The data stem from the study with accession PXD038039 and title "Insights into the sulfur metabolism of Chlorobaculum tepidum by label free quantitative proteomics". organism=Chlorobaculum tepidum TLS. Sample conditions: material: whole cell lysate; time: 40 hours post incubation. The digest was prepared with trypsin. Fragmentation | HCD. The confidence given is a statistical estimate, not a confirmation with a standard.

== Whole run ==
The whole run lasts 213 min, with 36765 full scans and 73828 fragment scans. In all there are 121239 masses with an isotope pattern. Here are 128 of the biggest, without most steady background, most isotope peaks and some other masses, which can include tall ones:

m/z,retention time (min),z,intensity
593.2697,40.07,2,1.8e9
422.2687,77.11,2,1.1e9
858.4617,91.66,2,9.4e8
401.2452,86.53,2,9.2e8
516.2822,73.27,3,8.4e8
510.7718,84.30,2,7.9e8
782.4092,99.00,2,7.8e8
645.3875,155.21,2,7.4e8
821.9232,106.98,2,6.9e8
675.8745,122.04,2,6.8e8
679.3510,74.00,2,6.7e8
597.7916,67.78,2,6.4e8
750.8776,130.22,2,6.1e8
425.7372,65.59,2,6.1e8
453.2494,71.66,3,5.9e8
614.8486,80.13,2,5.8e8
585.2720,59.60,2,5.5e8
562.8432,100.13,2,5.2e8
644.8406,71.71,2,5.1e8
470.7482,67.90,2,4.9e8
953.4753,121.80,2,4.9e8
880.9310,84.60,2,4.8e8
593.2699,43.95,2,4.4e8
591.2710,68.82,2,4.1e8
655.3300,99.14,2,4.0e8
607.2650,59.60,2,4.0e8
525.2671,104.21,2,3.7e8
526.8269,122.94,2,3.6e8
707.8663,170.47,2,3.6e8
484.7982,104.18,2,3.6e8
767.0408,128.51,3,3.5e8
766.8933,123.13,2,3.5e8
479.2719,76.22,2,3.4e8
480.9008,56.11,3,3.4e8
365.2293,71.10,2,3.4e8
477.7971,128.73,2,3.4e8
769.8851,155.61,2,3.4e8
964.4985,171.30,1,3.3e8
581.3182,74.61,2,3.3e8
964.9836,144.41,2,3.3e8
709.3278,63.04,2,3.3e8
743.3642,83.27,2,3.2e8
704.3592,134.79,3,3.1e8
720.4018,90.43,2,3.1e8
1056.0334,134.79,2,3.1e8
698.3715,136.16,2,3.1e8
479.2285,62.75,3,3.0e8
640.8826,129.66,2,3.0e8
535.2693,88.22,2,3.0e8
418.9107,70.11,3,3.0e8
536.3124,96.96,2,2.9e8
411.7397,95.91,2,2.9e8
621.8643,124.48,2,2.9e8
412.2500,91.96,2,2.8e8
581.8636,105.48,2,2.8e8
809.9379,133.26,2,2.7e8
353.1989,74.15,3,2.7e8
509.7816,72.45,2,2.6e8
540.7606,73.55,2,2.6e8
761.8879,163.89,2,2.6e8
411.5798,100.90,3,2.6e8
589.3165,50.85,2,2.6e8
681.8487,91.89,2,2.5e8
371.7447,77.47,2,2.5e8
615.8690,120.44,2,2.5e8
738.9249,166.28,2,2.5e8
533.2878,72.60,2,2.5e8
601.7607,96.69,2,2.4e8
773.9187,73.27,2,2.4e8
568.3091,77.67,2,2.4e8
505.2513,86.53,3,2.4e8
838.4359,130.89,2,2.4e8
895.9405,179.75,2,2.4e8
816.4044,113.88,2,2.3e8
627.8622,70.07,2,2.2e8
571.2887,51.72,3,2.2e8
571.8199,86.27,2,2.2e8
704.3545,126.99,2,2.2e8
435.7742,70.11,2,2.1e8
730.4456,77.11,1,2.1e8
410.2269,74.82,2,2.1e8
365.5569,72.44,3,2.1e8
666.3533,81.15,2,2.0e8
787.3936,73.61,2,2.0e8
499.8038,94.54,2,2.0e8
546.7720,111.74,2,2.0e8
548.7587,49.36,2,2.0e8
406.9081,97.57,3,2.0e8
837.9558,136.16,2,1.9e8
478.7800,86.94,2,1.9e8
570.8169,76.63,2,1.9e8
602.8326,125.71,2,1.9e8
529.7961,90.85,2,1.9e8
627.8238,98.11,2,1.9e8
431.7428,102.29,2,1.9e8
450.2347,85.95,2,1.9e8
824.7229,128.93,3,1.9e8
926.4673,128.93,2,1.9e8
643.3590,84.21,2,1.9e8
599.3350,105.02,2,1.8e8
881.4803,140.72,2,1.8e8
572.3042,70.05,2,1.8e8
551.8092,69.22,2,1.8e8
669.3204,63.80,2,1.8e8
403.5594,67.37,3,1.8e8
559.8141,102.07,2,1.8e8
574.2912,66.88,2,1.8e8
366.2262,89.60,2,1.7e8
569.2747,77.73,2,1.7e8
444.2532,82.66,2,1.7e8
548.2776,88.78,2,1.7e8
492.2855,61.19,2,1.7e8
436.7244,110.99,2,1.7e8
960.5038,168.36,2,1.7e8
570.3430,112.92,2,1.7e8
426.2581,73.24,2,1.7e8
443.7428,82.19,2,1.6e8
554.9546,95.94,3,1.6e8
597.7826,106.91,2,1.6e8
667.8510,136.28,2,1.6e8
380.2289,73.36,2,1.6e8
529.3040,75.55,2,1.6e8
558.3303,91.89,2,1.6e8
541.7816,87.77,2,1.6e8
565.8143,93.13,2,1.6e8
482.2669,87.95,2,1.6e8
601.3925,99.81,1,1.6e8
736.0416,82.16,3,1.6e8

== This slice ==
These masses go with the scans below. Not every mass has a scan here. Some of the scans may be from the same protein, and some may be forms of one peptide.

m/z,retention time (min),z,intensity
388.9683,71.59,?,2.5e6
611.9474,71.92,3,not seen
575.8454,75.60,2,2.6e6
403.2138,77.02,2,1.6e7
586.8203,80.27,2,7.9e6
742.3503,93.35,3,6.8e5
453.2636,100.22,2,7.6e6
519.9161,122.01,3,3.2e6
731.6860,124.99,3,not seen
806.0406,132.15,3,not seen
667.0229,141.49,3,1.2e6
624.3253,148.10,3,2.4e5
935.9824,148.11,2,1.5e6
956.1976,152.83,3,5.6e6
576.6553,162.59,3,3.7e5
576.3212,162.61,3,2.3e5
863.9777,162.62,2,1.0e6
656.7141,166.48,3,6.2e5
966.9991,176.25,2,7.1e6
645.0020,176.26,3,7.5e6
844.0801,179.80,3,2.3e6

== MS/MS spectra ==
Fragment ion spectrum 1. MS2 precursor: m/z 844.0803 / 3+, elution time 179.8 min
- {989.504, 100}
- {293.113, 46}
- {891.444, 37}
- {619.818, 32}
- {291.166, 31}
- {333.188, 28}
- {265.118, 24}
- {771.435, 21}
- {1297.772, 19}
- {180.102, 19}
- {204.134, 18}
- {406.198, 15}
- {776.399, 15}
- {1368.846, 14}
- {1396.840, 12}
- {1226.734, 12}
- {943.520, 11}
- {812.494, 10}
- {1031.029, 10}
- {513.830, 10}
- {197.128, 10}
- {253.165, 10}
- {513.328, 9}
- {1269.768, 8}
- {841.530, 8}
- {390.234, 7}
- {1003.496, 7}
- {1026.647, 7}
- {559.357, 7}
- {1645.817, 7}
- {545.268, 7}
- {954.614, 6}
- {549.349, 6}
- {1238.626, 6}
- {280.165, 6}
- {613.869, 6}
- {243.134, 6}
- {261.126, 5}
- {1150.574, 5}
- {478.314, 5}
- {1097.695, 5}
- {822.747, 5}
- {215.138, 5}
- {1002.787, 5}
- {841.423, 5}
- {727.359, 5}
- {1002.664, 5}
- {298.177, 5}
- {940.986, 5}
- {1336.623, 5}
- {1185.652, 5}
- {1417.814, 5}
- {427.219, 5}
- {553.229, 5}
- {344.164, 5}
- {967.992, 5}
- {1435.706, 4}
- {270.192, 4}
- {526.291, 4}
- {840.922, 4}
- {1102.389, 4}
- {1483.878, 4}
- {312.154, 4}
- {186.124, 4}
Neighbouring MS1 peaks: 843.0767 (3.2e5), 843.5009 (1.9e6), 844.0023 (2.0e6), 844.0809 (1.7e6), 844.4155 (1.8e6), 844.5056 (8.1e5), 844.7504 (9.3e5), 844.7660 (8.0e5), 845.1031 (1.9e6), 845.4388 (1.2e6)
Rank 1: YEIM(ox)PVTEVVDAFFATRPDASR (0.90)
Interpreted peaks: {"y18 2+": 989.504, "b2": 293.113, "y16 2+": 891.444, "y11 2+": 619.818, "y3": 333.188, "a2": 265.118, "b3": 406.198, "y14 2+": 776.399, "int PV": 197.128, "y9-NH3": 1003.496, "y5": 545.268, "y11": 1238.626, "int PVT-H2O": 280.165, "int EI": 243.134, "int IM(ox)": 261.126, "y10-NH3": 1150.574, "precursor-CH4SO 3+": 822.747, "int EI-CO": 215.138, "y15 2+ isotope": 841.423, "int PVT": 298.177, "y17 2+": 940.986, "y12-NH3": 1336.623, "int PVTE": 427.219, "b4": 553.229, "int M(ox)PV": 344.164, "y13-NH3": 1435.706, "int PVTEV": 526.291, "y15 2+": 840.922}

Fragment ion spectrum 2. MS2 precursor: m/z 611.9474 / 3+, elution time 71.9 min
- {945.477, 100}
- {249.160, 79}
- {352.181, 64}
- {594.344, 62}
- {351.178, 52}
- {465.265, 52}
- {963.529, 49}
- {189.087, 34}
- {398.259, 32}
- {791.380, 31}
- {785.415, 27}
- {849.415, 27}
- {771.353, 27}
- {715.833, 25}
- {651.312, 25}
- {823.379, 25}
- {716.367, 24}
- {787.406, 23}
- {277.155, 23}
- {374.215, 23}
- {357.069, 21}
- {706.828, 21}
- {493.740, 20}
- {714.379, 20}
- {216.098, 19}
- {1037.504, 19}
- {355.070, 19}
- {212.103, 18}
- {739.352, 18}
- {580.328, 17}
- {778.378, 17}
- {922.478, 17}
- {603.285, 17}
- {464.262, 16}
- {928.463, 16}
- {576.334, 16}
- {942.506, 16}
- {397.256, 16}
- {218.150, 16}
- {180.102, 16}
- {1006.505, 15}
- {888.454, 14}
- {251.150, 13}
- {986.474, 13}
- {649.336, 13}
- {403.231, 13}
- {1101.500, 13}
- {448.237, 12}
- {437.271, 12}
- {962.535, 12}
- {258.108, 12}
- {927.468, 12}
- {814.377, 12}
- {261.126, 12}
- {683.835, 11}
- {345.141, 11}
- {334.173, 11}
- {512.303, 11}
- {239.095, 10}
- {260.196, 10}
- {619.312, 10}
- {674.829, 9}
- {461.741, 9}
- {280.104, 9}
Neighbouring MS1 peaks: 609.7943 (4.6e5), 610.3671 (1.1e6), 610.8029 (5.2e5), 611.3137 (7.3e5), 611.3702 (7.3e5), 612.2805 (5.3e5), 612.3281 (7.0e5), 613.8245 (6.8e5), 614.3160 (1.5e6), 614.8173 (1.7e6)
Rank 1: TSSQESLDHAELM(ox)VDR (0.99)
Interpreted peaks: {"b2": 189.087, "y14-CH4SO 2+": 791.380, "y7-CH4SO": 785.415, "y7": 849.415, "y13-NH3 2+": 771.353, "y12 2+": 715.833, "y11 2+": 651.312, "y14 2+": 823.379, "y12-H2O 2+": 706.828, "y8 2+": 493.740, "y6-CH4SO": 714.379, "y9-CH4SO": 1037.504, "y6": 778.378, "y8-CH4SO": 922.478, "y8": 986.474, "y5": 649.336, "y9": 1101.500, "b3-H2O": 258.108, "y14-H2O 2+": 814.377, "y12-CH4SO 2+": 683.835, "y11-CH4SO 2+": 619.312, "y8-CH4SO 2+": 461.741}

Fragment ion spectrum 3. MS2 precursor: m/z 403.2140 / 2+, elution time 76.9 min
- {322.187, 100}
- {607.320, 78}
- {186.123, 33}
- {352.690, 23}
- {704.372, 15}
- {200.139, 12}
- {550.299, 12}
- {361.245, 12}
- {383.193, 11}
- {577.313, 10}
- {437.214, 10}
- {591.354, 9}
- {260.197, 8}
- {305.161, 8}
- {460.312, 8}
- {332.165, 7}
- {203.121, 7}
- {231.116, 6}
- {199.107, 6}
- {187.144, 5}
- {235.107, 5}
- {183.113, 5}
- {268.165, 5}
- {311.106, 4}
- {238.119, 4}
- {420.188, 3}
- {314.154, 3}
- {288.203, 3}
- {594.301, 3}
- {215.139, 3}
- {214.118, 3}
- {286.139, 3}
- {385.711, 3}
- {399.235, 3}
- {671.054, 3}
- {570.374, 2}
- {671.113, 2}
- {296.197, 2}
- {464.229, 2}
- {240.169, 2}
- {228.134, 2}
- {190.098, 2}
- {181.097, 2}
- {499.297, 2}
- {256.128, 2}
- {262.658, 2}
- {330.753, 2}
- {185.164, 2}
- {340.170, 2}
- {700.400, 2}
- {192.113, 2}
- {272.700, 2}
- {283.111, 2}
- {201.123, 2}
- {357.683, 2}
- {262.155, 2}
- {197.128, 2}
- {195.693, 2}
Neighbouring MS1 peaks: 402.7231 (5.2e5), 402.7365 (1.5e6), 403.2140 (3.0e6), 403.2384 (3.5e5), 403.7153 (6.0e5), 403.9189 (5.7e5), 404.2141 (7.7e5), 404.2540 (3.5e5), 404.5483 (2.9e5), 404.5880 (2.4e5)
Rank 1: TPGIDFR (0.99)
Interpreted peaks: {"y2": 322.187, "y5": 607.320, "y6 2+": 352.690, "y6": 704.372, "y4": 550.299, "int PGID": 383.193, "y3": 437.214, "y2-NH3": 305.161, "b2": 199.107, "int PGI": 268.165, "b3-H2O": 238.119, "y3-NH3": 420.188, "int GID": 286.139, "a3": 228.134, "b2-H2O": 181.097, "b3": 256.128}

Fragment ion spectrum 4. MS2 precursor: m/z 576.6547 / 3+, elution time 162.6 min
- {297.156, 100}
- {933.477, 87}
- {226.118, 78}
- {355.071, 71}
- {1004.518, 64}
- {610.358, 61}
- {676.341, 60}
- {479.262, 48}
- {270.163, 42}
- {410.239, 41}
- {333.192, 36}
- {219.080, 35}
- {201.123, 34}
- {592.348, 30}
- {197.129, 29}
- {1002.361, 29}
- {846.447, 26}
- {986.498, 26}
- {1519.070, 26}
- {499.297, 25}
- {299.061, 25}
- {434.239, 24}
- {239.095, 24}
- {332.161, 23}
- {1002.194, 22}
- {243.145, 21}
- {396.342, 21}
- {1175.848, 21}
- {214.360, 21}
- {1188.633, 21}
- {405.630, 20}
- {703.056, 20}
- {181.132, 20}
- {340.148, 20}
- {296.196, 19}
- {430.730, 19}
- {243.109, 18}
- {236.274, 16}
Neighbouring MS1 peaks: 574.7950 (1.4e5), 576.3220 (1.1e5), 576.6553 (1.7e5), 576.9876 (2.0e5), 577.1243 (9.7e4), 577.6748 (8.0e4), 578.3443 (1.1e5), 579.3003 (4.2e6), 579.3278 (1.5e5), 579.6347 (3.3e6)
Rank 1: LSLPQAIASGLNQTWK with an M+1 precursor (0.99)
Interpreted peaks: {"int PQA": 297.156, "y8": 933.477, "y9": 1004.518, "b6": 610.358, "y5": 676.341, "int LPQA": 410.239, "y2": 333.192, "b2": 201.123, "b6-H2O": 592.348, "y7": 846.447, "y9-H2O": 986.498, "y3": 434.239, "y11": 1188.633, "b3-H2O": 296.196}

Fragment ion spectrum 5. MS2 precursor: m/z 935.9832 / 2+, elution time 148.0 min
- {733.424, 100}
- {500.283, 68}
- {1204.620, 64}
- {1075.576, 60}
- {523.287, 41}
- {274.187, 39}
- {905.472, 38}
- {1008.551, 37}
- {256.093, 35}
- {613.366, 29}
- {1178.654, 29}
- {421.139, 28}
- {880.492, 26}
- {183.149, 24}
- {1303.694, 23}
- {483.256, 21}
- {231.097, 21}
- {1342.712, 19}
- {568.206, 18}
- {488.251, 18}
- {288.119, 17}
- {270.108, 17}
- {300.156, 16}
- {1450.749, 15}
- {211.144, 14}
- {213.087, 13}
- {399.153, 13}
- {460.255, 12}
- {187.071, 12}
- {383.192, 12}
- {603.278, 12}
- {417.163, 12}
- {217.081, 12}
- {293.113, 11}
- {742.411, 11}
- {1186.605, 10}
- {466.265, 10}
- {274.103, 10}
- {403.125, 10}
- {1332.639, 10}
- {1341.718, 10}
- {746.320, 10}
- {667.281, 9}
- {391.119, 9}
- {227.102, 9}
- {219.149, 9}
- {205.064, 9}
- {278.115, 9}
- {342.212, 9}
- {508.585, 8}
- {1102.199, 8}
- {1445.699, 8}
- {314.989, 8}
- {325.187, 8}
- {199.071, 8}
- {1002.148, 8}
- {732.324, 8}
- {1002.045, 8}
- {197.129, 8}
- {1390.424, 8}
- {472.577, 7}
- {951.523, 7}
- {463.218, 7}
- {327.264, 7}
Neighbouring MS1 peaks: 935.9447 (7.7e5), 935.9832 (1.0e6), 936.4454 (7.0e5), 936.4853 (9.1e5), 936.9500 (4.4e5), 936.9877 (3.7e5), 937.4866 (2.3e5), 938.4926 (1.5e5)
Rank 1: IGETEYGIGAFPIGGYVK (0.99)
Interpreted peaks: {"y7": 733.424, "y5": 523.287, "y10": 1008.551, "y12": 1178.654, "y8": 880.492, "int PIGGY": 488.251, "int GET": 288.119, "int GET-H2O": 270.108, "b3": 300.156, "b4-H2O": 383.192, "int GETE": 417.163, "y4": 466.265, "y13": 1341.718, "int GGY": 278.115, "int PIGG": 325.187, "b7-H2O": 732.324, "y9": 951.523, "int EYGI": 463.218}
Further peaks fit a co-eluting peptide: DTGM(ox)FVEGIYEIPEVR [z=2] - b2 217.081, b3 274.103, y2 274.187, b4 421.139, y4 500.283, b5 568.206, y5 613.366, y6 742.411, y7 905.472, y9 1075.576, y10 1204.620, y11 1303.694, y12 1450.749

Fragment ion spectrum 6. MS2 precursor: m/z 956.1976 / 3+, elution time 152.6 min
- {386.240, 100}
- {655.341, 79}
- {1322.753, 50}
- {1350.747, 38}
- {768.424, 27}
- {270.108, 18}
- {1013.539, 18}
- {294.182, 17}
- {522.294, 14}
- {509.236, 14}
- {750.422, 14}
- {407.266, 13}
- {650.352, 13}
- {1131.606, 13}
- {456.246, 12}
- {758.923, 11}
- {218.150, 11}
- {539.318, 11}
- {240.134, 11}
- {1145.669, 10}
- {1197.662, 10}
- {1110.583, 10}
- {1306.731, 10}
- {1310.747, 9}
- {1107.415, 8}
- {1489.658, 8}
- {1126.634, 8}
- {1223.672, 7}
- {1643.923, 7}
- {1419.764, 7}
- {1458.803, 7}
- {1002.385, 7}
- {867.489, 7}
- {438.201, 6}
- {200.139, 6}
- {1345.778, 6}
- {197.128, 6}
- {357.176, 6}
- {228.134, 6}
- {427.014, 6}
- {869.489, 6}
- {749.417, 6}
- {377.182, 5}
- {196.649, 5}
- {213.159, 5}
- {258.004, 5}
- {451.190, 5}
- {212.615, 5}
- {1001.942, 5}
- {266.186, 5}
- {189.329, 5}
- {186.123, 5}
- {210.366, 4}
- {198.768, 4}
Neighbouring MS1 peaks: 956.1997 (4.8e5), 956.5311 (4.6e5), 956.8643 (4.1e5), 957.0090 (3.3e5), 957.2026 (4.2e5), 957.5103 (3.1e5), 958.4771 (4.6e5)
Rank 1: INGNQSIGIRPTVPPVIDQVLPGDPAAK (0.90)
Interpreted peaks: {"y4": 386.240, "y7": 655.341, "a13": 1322.753, "b13": 1350.747, "y8": 768.424, "int PGD": 270.108, "int VPP": 294.182, "int PPVID": 522.294, "int PGDPAA": 509.236, "y8-H2O": 750.422, "int PPVI": 407.266, "int PPVIDQ": 650.352, "int VIDQ": 456.246, "y15 2+": 758.923, "y2": 218.150, "int PAA": 240.134, "y11": 1110.583, "y12": 1223.672, "b16": 1643.923, "y9": 867.489, "int PGDPA": 438.201, "a2": 200.139, "int VP": 197.128, "int IDQ": 357.176, "b2": 228.134, "int VI": 213.159}

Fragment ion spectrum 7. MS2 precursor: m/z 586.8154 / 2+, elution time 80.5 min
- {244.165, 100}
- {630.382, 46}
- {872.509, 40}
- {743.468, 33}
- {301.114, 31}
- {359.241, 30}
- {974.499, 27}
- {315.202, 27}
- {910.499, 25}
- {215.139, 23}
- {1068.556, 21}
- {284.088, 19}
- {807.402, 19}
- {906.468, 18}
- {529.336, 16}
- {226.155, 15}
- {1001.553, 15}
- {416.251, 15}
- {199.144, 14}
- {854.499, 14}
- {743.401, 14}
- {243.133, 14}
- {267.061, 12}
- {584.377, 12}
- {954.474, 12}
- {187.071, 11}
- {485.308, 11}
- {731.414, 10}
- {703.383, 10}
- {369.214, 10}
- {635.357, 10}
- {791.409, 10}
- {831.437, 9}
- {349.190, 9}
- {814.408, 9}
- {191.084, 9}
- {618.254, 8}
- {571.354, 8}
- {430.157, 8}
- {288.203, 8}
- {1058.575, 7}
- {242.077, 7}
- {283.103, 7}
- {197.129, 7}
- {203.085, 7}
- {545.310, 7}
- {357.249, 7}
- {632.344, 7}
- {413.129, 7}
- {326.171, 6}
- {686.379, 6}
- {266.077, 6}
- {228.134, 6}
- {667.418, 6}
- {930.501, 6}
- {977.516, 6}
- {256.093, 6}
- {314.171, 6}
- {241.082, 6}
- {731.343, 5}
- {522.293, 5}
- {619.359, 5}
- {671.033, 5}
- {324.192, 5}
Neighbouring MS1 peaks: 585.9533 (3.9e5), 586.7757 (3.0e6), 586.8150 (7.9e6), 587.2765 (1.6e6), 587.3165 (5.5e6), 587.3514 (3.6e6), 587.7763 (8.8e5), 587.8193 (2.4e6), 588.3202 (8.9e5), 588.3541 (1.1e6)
Rank 1: NGEELTLTAPK (0.90)
Interpreted peaks: {"y2": 244.165, "y6": 630.382, "y8": 872.509, "y7": 743.468, "b3": 301.114, "y3": 315.202, "int LT": 215.139, "b3-NH3": 284.088, "y5": 529.336, "y2-H2O": 226.155, "y9": 1001.553, "y4": 416.251, "y8-H2O": 854.499, "int EL": 243.133, "int GE": 187.071, "b4": 430.157, "y10": 1058.575, "b3-H2O": 283.103, "int LT-H2O": 197.129, "b4-NH3": 413.129}
Further peaks fit a co-eluting peptide: VVDQM(ox)VGALPK [z=2] - b2 199.144, b3 314.171, y3 357.249, y5 485.308, y6 584.377, y7 731.414, y9 974.499

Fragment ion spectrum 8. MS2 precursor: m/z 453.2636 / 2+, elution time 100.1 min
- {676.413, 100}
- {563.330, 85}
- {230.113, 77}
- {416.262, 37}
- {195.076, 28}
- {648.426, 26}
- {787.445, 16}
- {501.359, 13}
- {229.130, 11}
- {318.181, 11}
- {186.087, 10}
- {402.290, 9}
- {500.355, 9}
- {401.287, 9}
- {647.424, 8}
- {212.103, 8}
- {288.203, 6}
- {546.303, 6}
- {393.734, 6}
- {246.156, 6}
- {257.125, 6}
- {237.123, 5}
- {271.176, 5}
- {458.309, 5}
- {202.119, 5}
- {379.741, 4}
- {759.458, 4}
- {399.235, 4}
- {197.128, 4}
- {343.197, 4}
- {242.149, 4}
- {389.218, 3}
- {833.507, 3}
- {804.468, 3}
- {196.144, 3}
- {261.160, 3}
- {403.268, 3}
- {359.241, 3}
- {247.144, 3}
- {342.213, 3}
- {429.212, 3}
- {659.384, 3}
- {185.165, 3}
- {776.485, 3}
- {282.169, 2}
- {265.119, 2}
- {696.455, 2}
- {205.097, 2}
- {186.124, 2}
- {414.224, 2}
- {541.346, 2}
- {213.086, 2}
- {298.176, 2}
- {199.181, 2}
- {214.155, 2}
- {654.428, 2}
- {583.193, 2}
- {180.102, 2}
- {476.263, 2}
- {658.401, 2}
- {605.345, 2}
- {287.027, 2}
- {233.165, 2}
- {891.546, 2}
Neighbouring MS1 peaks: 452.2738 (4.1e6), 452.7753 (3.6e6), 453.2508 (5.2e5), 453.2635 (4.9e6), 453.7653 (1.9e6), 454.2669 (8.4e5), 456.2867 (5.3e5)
Rank 1: TQIFGLAR (0.99)
Interpreted peaks: {"y6": 676.413, "y5": 563.330, "b2": 230.113, "y4": 416.262, "y7-NH3": 787.445, "y2-NH3": 229.130, "int IFG": 318.181, "b2-H2O": 212.103, "y5-NH3": 546.303, "y2": 246.156, "a2": 202.119, "y4-NH3": 399.235, "b3": 343.197, "int QI": 242.149, "int QIF": 389.218, "y7": 804.468, "int IF": 261.160, "y3": 359.241, "y3-NH3": 342.213, "y6-NH3": 659.384, "y5 2+": 282.169, "int FG": 205.097, "b2-NH3": 213.086, "int QI-CO": 214.155, "int IF-CO": 233.165}
Further peaks fit a co-eluting peptide: AGQFVIIR [z=2] - b3 257.125, y2 288.203, y3 401.287, y4 500.355, y5 647.424

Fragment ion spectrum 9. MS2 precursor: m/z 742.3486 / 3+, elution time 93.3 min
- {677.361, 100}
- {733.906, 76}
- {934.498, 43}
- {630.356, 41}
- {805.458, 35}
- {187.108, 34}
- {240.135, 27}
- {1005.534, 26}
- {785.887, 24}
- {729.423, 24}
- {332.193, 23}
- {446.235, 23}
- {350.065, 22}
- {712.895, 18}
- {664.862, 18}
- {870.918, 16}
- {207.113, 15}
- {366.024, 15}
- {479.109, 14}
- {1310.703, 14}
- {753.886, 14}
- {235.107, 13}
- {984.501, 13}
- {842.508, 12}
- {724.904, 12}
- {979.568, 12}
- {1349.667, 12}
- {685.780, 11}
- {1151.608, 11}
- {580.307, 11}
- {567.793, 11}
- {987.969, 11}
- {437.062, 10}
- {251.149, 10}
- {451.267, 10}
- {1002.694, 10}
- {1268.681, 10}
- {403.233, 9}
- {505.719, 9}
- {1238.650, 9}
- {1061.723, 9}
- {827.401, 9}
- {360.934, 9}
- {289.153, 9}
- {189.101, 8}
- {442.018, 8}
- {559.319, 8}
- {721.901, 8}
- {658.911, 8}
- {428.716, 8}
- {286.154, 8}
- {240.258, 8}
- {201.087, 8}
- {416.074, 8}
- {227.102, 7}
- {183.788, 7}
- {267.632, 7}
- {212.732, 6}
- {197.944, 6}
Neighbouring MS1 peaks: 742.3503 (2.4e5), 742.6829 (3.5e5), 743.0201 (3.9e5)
Rank 1: SVFSSM(ox)GM(ox)QSGDHLVAINGQK (0.99)
Interpreted peaks: {"y6": 630.356, "b2": 187.108, "y15 2+": 785.887, "y7": 729.423, "y3": 332.193, "y4": 446.235, "y15-CH4SO 2+": 753.886, "y8": 842.508, "y9": 979.568, "y11": 1151.608, "y11-NH3 2+": 567.793, "y12": 1238.650, "y5": 559.319}

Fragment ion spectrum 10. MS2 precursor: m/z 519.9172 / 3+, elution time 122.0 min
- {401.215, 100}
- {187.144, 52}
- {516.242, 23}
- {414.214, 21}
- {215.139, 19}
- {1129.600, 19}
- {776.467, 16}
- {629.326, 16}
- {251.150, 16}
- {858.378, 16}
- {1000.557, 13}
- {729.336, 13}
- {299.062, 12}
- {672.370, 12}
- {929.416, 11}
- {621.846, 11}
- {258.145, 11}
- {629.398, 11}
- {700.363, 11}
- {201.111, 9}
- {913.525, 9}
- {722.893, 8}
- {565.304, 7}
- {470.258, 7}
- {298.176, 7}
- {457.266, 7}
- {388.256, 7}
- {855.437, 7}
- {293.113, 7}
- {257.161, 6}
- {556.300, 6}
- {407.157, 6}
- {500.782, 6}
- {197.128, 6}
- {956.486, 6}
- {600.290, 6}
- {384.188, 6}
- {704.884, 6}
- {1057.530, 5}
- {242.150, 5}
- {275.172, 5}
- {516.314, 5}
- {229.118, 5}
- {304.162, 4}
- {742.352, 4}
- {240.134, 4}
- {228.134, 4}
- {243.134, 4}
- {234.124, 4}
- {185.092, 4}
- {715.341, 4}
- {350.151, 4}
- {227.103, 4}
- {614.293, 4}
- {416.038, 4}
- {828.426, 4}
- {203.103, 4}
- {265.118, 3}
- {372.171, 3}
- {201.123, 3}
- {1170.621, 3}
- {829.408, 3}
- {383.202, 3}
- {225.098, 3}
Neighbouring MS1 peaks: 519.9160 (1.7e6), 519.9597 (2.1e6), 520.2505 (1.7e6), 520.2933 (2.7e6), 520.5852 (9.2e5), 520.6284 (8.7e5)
Rank 1: LHYWEEALDPER (0.99)
Interpreted peaks: {"y3": 401.215, "y4": 516.242, "b3": 414.214, "y5": 629.326, "b2": 251.150, "b6": 858.378, "b5": 729.336, "b7": 929.416, "y6": 700.363, "y3 2+": 201.111, "b4": 600.290, "y3-NH3": 384.188, "int LD": 229.118, "y2": 304.162, "int YW": 350.151, "int PE": 227.103, "int LD-CO": 201.123, "y7": 829.408, "y3-H2O": 383.202}
Further peaks fit a co-eluting peptide: LTTIESHFLQLQK [z=3] - b2 215.139, y2 275.172, y3 388.256, y4 516.314, y5 629.398, y6 776.467, y7 913.525, y8 1000.557, y9 1129.600, b10 1170.621

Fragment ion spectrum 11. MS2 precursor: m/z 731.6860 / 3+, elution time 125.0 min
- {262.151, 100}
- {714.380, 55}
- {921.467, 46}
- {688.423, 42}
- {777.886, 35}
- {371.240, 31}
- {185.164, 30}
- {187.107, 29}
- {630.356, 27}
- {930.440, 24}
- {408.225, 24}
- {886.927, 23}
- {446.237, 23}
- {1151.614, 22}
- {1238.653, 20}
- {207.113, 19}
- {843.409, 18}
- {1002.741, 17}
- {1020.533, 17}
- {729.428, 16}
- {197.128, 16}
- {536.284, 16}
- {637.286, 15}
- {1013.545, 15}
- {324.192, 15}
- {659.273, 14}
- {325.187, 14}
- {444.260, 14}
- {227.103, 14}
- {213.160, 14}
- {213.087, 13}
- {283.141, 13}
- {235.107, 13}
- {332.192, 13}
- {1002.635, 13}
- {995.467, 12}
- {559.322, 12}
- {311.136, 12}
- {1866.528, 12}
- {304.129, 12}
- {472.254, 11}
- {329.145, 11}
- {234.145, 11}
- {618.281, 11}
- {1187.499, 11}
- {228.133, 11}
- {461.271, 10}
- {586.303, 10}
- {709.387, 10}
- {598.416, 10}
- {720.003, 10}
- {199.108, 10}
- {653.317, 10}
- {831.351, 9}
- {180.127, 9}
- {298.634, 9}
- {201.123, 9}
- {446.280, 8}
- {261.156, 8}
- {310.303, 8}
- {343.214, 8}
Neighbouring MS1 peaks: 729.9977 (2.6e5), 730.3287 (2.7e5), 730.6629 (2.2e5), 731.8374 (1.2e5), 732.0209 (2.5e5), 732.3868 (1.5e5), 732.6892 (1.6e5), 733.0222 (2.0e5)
Compared with scan 9, the neutral mass is about 31.99 Da lighter. Recurring here: that scan's b2, y3, y4, y5, y6, y7, y11 and y12.
Rank 1: SVFSSMGMQSGDHLVAINGQK (0.99)
Interpreted peaks: {"y15 2+": 777.886, "b2": 187.107, "y6": 630.356, "y18 2+": 930.440, "y17 2+": 886.927, "y4": 446.237, "y11": 1151.614, "y12": 1238.653, "y16 2+": 843.409, "y7": 729.428, "y3": 332.192, "y19-NH3 2+": 995.467, "y5": 559.322}

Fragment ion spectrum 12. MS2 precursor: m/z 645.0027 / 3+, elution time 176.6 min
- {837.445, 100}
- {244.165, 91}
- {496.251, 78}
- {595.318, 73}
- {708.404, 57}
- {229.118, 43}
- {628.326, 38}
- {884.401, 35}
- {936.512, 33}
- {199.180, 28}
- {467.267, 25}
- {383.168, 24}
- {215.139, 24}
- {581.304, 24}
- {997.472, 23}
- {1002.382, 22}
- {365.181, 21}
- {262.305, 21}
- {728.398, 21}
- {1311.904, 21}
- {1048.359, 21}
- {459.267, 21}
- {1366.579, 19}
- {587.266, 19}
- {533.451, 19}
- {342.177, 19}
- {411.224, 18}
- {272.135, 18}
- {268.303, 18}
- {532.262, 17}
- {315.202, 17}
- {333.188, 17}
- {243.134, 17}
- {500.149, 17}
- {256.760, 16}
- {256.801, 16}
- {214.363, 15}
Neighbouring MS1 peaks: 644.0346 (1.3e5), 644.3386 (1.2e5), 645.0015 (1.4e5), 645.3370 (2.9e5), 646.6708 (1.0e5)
Rank 1: IDAADTPAELVELVYASR (0.99)
Interpreted peaks: {"y7": 837.445, "y4": 496.251, "y5": 595.318, "y6": 708.404, "b2": 229.118, "b9": 884.401, "y8": 936.512, "int EL-CO": 215.139, "y10-NH3 2+": 581.304, "b10": 997.472, "b6": 587.266, "int PAEL": 411.224, "y3": 333.188, "int EL": 243.134}

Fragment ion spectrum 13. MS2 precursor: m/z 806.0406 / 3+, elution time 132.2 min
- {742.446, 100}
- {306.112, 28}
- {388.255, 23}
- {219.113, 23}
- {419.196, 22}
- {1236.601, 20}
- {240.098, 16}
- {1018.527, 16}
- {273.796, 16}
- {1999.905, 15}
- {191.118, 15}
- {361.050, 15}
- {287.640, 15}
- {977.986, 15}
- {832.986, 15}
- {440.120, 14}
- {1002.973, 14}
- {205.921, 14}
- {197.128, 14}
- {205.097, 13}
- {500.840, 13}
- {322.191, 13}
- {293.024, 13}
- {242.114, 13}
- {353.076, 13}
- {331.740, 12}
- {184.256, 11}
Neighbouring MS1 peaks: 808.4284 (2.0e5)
Rank 1: no confident match

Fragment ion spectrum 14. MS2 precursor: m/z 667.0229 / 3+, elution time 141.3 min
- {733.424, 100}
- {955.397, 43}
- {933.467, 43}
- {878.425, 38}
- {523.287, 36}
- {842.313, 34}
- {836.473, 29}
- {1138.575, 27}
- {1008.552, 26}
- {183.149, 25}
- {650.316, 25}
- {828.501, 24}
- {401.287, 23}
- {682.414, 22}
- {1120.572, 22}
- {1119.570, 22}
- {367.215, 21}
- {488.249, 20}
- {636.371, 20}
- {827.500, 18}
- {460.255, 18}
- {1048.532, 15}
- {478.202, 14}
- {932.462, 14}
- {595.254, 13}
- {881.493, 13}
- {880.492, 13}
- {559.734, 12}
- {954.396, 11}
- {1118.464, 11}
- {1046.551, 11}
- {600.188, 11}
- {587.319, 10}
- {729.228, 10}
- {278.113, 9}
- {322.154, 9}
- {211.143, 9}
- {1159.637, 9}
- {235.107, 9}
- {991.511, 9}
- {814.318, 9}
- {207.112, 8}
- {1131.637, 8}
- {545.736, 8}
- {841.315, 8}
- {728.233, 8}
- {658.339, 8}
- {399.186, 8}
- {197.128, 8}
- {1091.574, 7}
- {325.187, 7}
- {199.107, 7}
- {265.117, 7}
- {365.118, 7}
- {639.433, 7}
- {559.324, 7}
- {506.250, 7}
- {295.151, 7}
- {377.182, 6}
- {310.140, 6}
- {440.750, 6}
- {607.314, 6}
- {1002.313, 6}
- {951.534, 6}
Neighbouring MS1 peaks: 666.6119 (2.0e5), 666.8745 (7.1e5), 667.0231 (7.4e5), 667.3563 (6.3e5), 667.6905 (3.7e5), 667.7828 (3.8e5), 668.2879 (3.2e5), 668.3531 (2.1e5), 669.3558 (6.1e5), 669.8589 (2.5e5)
Against scan 5, this peptide measures about 128.10 Da heavier. The peaks in common include that scan's y5, y7, y8, y9 and y10.
Rank 1: KIGETEYGIGAFPIGGYVK (0.90)
Interpreted peaks: {"y7": 733.424, "b8": 878.425, "y5": 523.287, "y10": 1008.552, "b11 isotope": 1120.572, "b11": 1119.570, "y7 2+": 367.215, "int PIGGY": 488.249, "y6": 636.371, "b10": 1048.532, "y8 isotope": 881.493, "y8": 880.492, "int PIGGYV": 587.319, "int GGY": 278.113, "b9": 991.511, "b6": 658.339, "a11": 1091.574, "int PIGG": 325.187, "int GGYV": 377.182, "y8 2+": 440.750, "y9": 951.534}

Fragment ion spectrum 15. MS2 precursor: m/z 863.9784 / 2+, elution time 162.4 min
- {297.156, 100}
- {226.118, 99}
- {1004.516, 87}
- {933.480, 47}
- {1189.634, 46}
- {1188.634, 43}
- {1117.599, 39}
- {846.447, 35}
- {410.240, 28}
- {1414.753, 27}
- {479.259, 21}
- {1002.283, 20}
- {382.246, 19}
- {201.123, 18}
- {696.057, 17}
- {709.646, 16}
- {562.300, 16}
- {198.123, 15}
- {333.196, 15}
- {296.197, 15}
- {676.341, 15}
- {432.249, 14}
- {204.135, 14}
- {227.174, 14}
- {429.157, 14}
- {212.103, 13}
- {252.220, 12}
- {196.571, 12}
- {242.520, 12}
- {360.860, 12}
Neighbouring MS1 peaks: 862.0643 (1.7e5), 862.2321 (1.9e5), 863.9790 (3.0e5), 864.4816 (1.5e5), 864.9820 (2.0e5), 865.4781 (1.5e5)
Rank 1: LSLPQAIASGLNQTWK (0.99)
Interpreted peaks: {"int PQA": 297.156, "y9": 1004.516, "y8": 933.480, "y11 isotope": 1189.634, "y11": 1188.634, "y10": 1117.599, "y7": 846.447, "int LPQA": 410.240, "b2": 201.123, "y4": 562.300, "y2": 333.196, "b3-H2O": 296.197, "y5": 676.341}

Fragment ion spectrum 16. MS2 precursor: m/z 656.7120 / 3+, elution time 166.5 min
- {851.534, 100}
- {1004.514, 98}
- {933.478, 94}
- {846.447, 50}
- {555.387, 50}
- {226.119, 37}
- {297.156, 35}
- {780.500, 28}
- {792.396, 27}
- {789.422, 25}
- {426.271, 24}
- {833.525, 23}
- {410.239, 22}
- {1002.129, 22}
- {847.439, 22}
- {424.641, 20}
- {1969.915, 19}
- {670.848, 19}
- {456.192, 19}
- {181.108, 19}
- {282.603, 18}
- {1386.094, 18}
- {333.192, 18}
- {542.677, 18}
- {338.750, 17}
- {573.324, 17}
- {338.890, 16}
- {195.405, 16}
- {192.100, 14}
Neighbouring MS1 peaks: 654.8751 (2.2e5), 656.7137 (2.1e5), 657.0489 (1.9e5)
Compared with scan 15, the neutral mass is about 241.17 Da heavier. The peaks in common include scan 15's y2, y7, y8 and y9.
Rank 1: IKLSLPQAIASGLNQTWK (0.90)
Interpreted peaks: {"b8": 851.534, "y9": 1004.514, "y8": 933.478, "y7": 846.447, "b5": 555.387, "int PQ": 226.119, "int PQA": 297.156, "b7": 780.500, "y6": 789.422, "b8 2+": 426.271, "b8-H2O": 833.525, "int LPQA": 410.239, "y2": 333.192}

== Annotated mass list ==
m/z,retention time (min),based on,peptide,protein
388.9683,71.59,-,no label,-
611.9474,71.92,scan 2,TSSQESLDHAELM(ox)VDR,nadE
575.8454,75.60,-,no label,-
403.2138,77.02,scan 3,TPGIDFR,nadE
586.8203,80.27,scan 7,NGEELTLTAPK,Zinc metalloprotease (Q8KG44)
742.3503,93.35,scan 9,SVFSSM(ox)GM(ox)QSGDHLVAINGQK,Zinc metalloprotease (Q8KG44)
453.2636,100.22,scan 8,TQIFGLAR,nadE
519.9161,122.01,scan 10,LHYWEEALDPER,Zinc metalloprotease (Q8KG44)
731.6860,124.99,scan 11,SVFSSMGMQSGDHLVAINGQK,Zinc metalloprotease (Q8KG44)
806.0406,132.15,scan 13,no label,-
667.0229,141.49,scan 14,KIGETEYGIGAFPIGGYVK,Zinc metalloprotease (Q8KG44)
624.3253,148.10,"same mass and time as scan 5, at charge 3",IGETEYGIGAFPIGGYVK,Zinc metalloprotease (Q8KG44)
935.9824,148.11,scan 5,IGETEYGIGAFPIGGYVK,Zinc metalloprotease (Q8KG44)
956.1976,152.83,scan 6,INGNQSIGIRPTVPPVIDQVLPGDPAAK,Zinc metalloprotease (Q8KG44)
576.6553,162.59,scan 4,LSLPQAIASGLNQTWK with an M+1 precursor,Zinc metalloprotease (Q8KG44)
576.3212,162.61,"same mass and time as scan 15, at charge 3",LSLPQAIASGLNQTWK,Zinc metalloprotease (Q8KG44)
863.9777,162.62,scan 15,LSLPQAIASGLNQTWK,Zinc metalloprotease (Q8KG44)
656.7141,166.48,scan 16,IKLSLPQAIASGLNQTWK,Zinc metalloprotease (Q8KG44)
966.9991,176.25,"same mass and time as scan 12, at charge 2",IDAADTPAELVELVYASR,"Oxidoreductase, short-chain dehydrogenase/reductase family (Q8KBL2)"
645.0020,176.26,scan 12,IDAADTPAELVELVYASR,"Oxidoreductase, short-chain dehydrogenase/reductase family (Q8KBL2)"
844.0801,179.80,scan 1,YEIM(ox)PVTEVVDAFFATRPDASR,nadE

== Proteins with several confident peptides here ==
- Scans 1, 2, 3 and 8: 4 peptides of NH(3)-dependent NAD(+) synthetase (nadE, Q8KEX2). These scans cover residues 68-83, 88-109, 168-175 and 262-268 of its 277 residues.
- Scans 4, 5, 6, 7, 9, 10, 11, 14, 15 and 16: 8 peptides of Zinc metalloprotease (CT0124, Q8KG44). These scans cover residues 54-72, 146-178, 191-201, 207-234 and 321-338 of its 453 residues.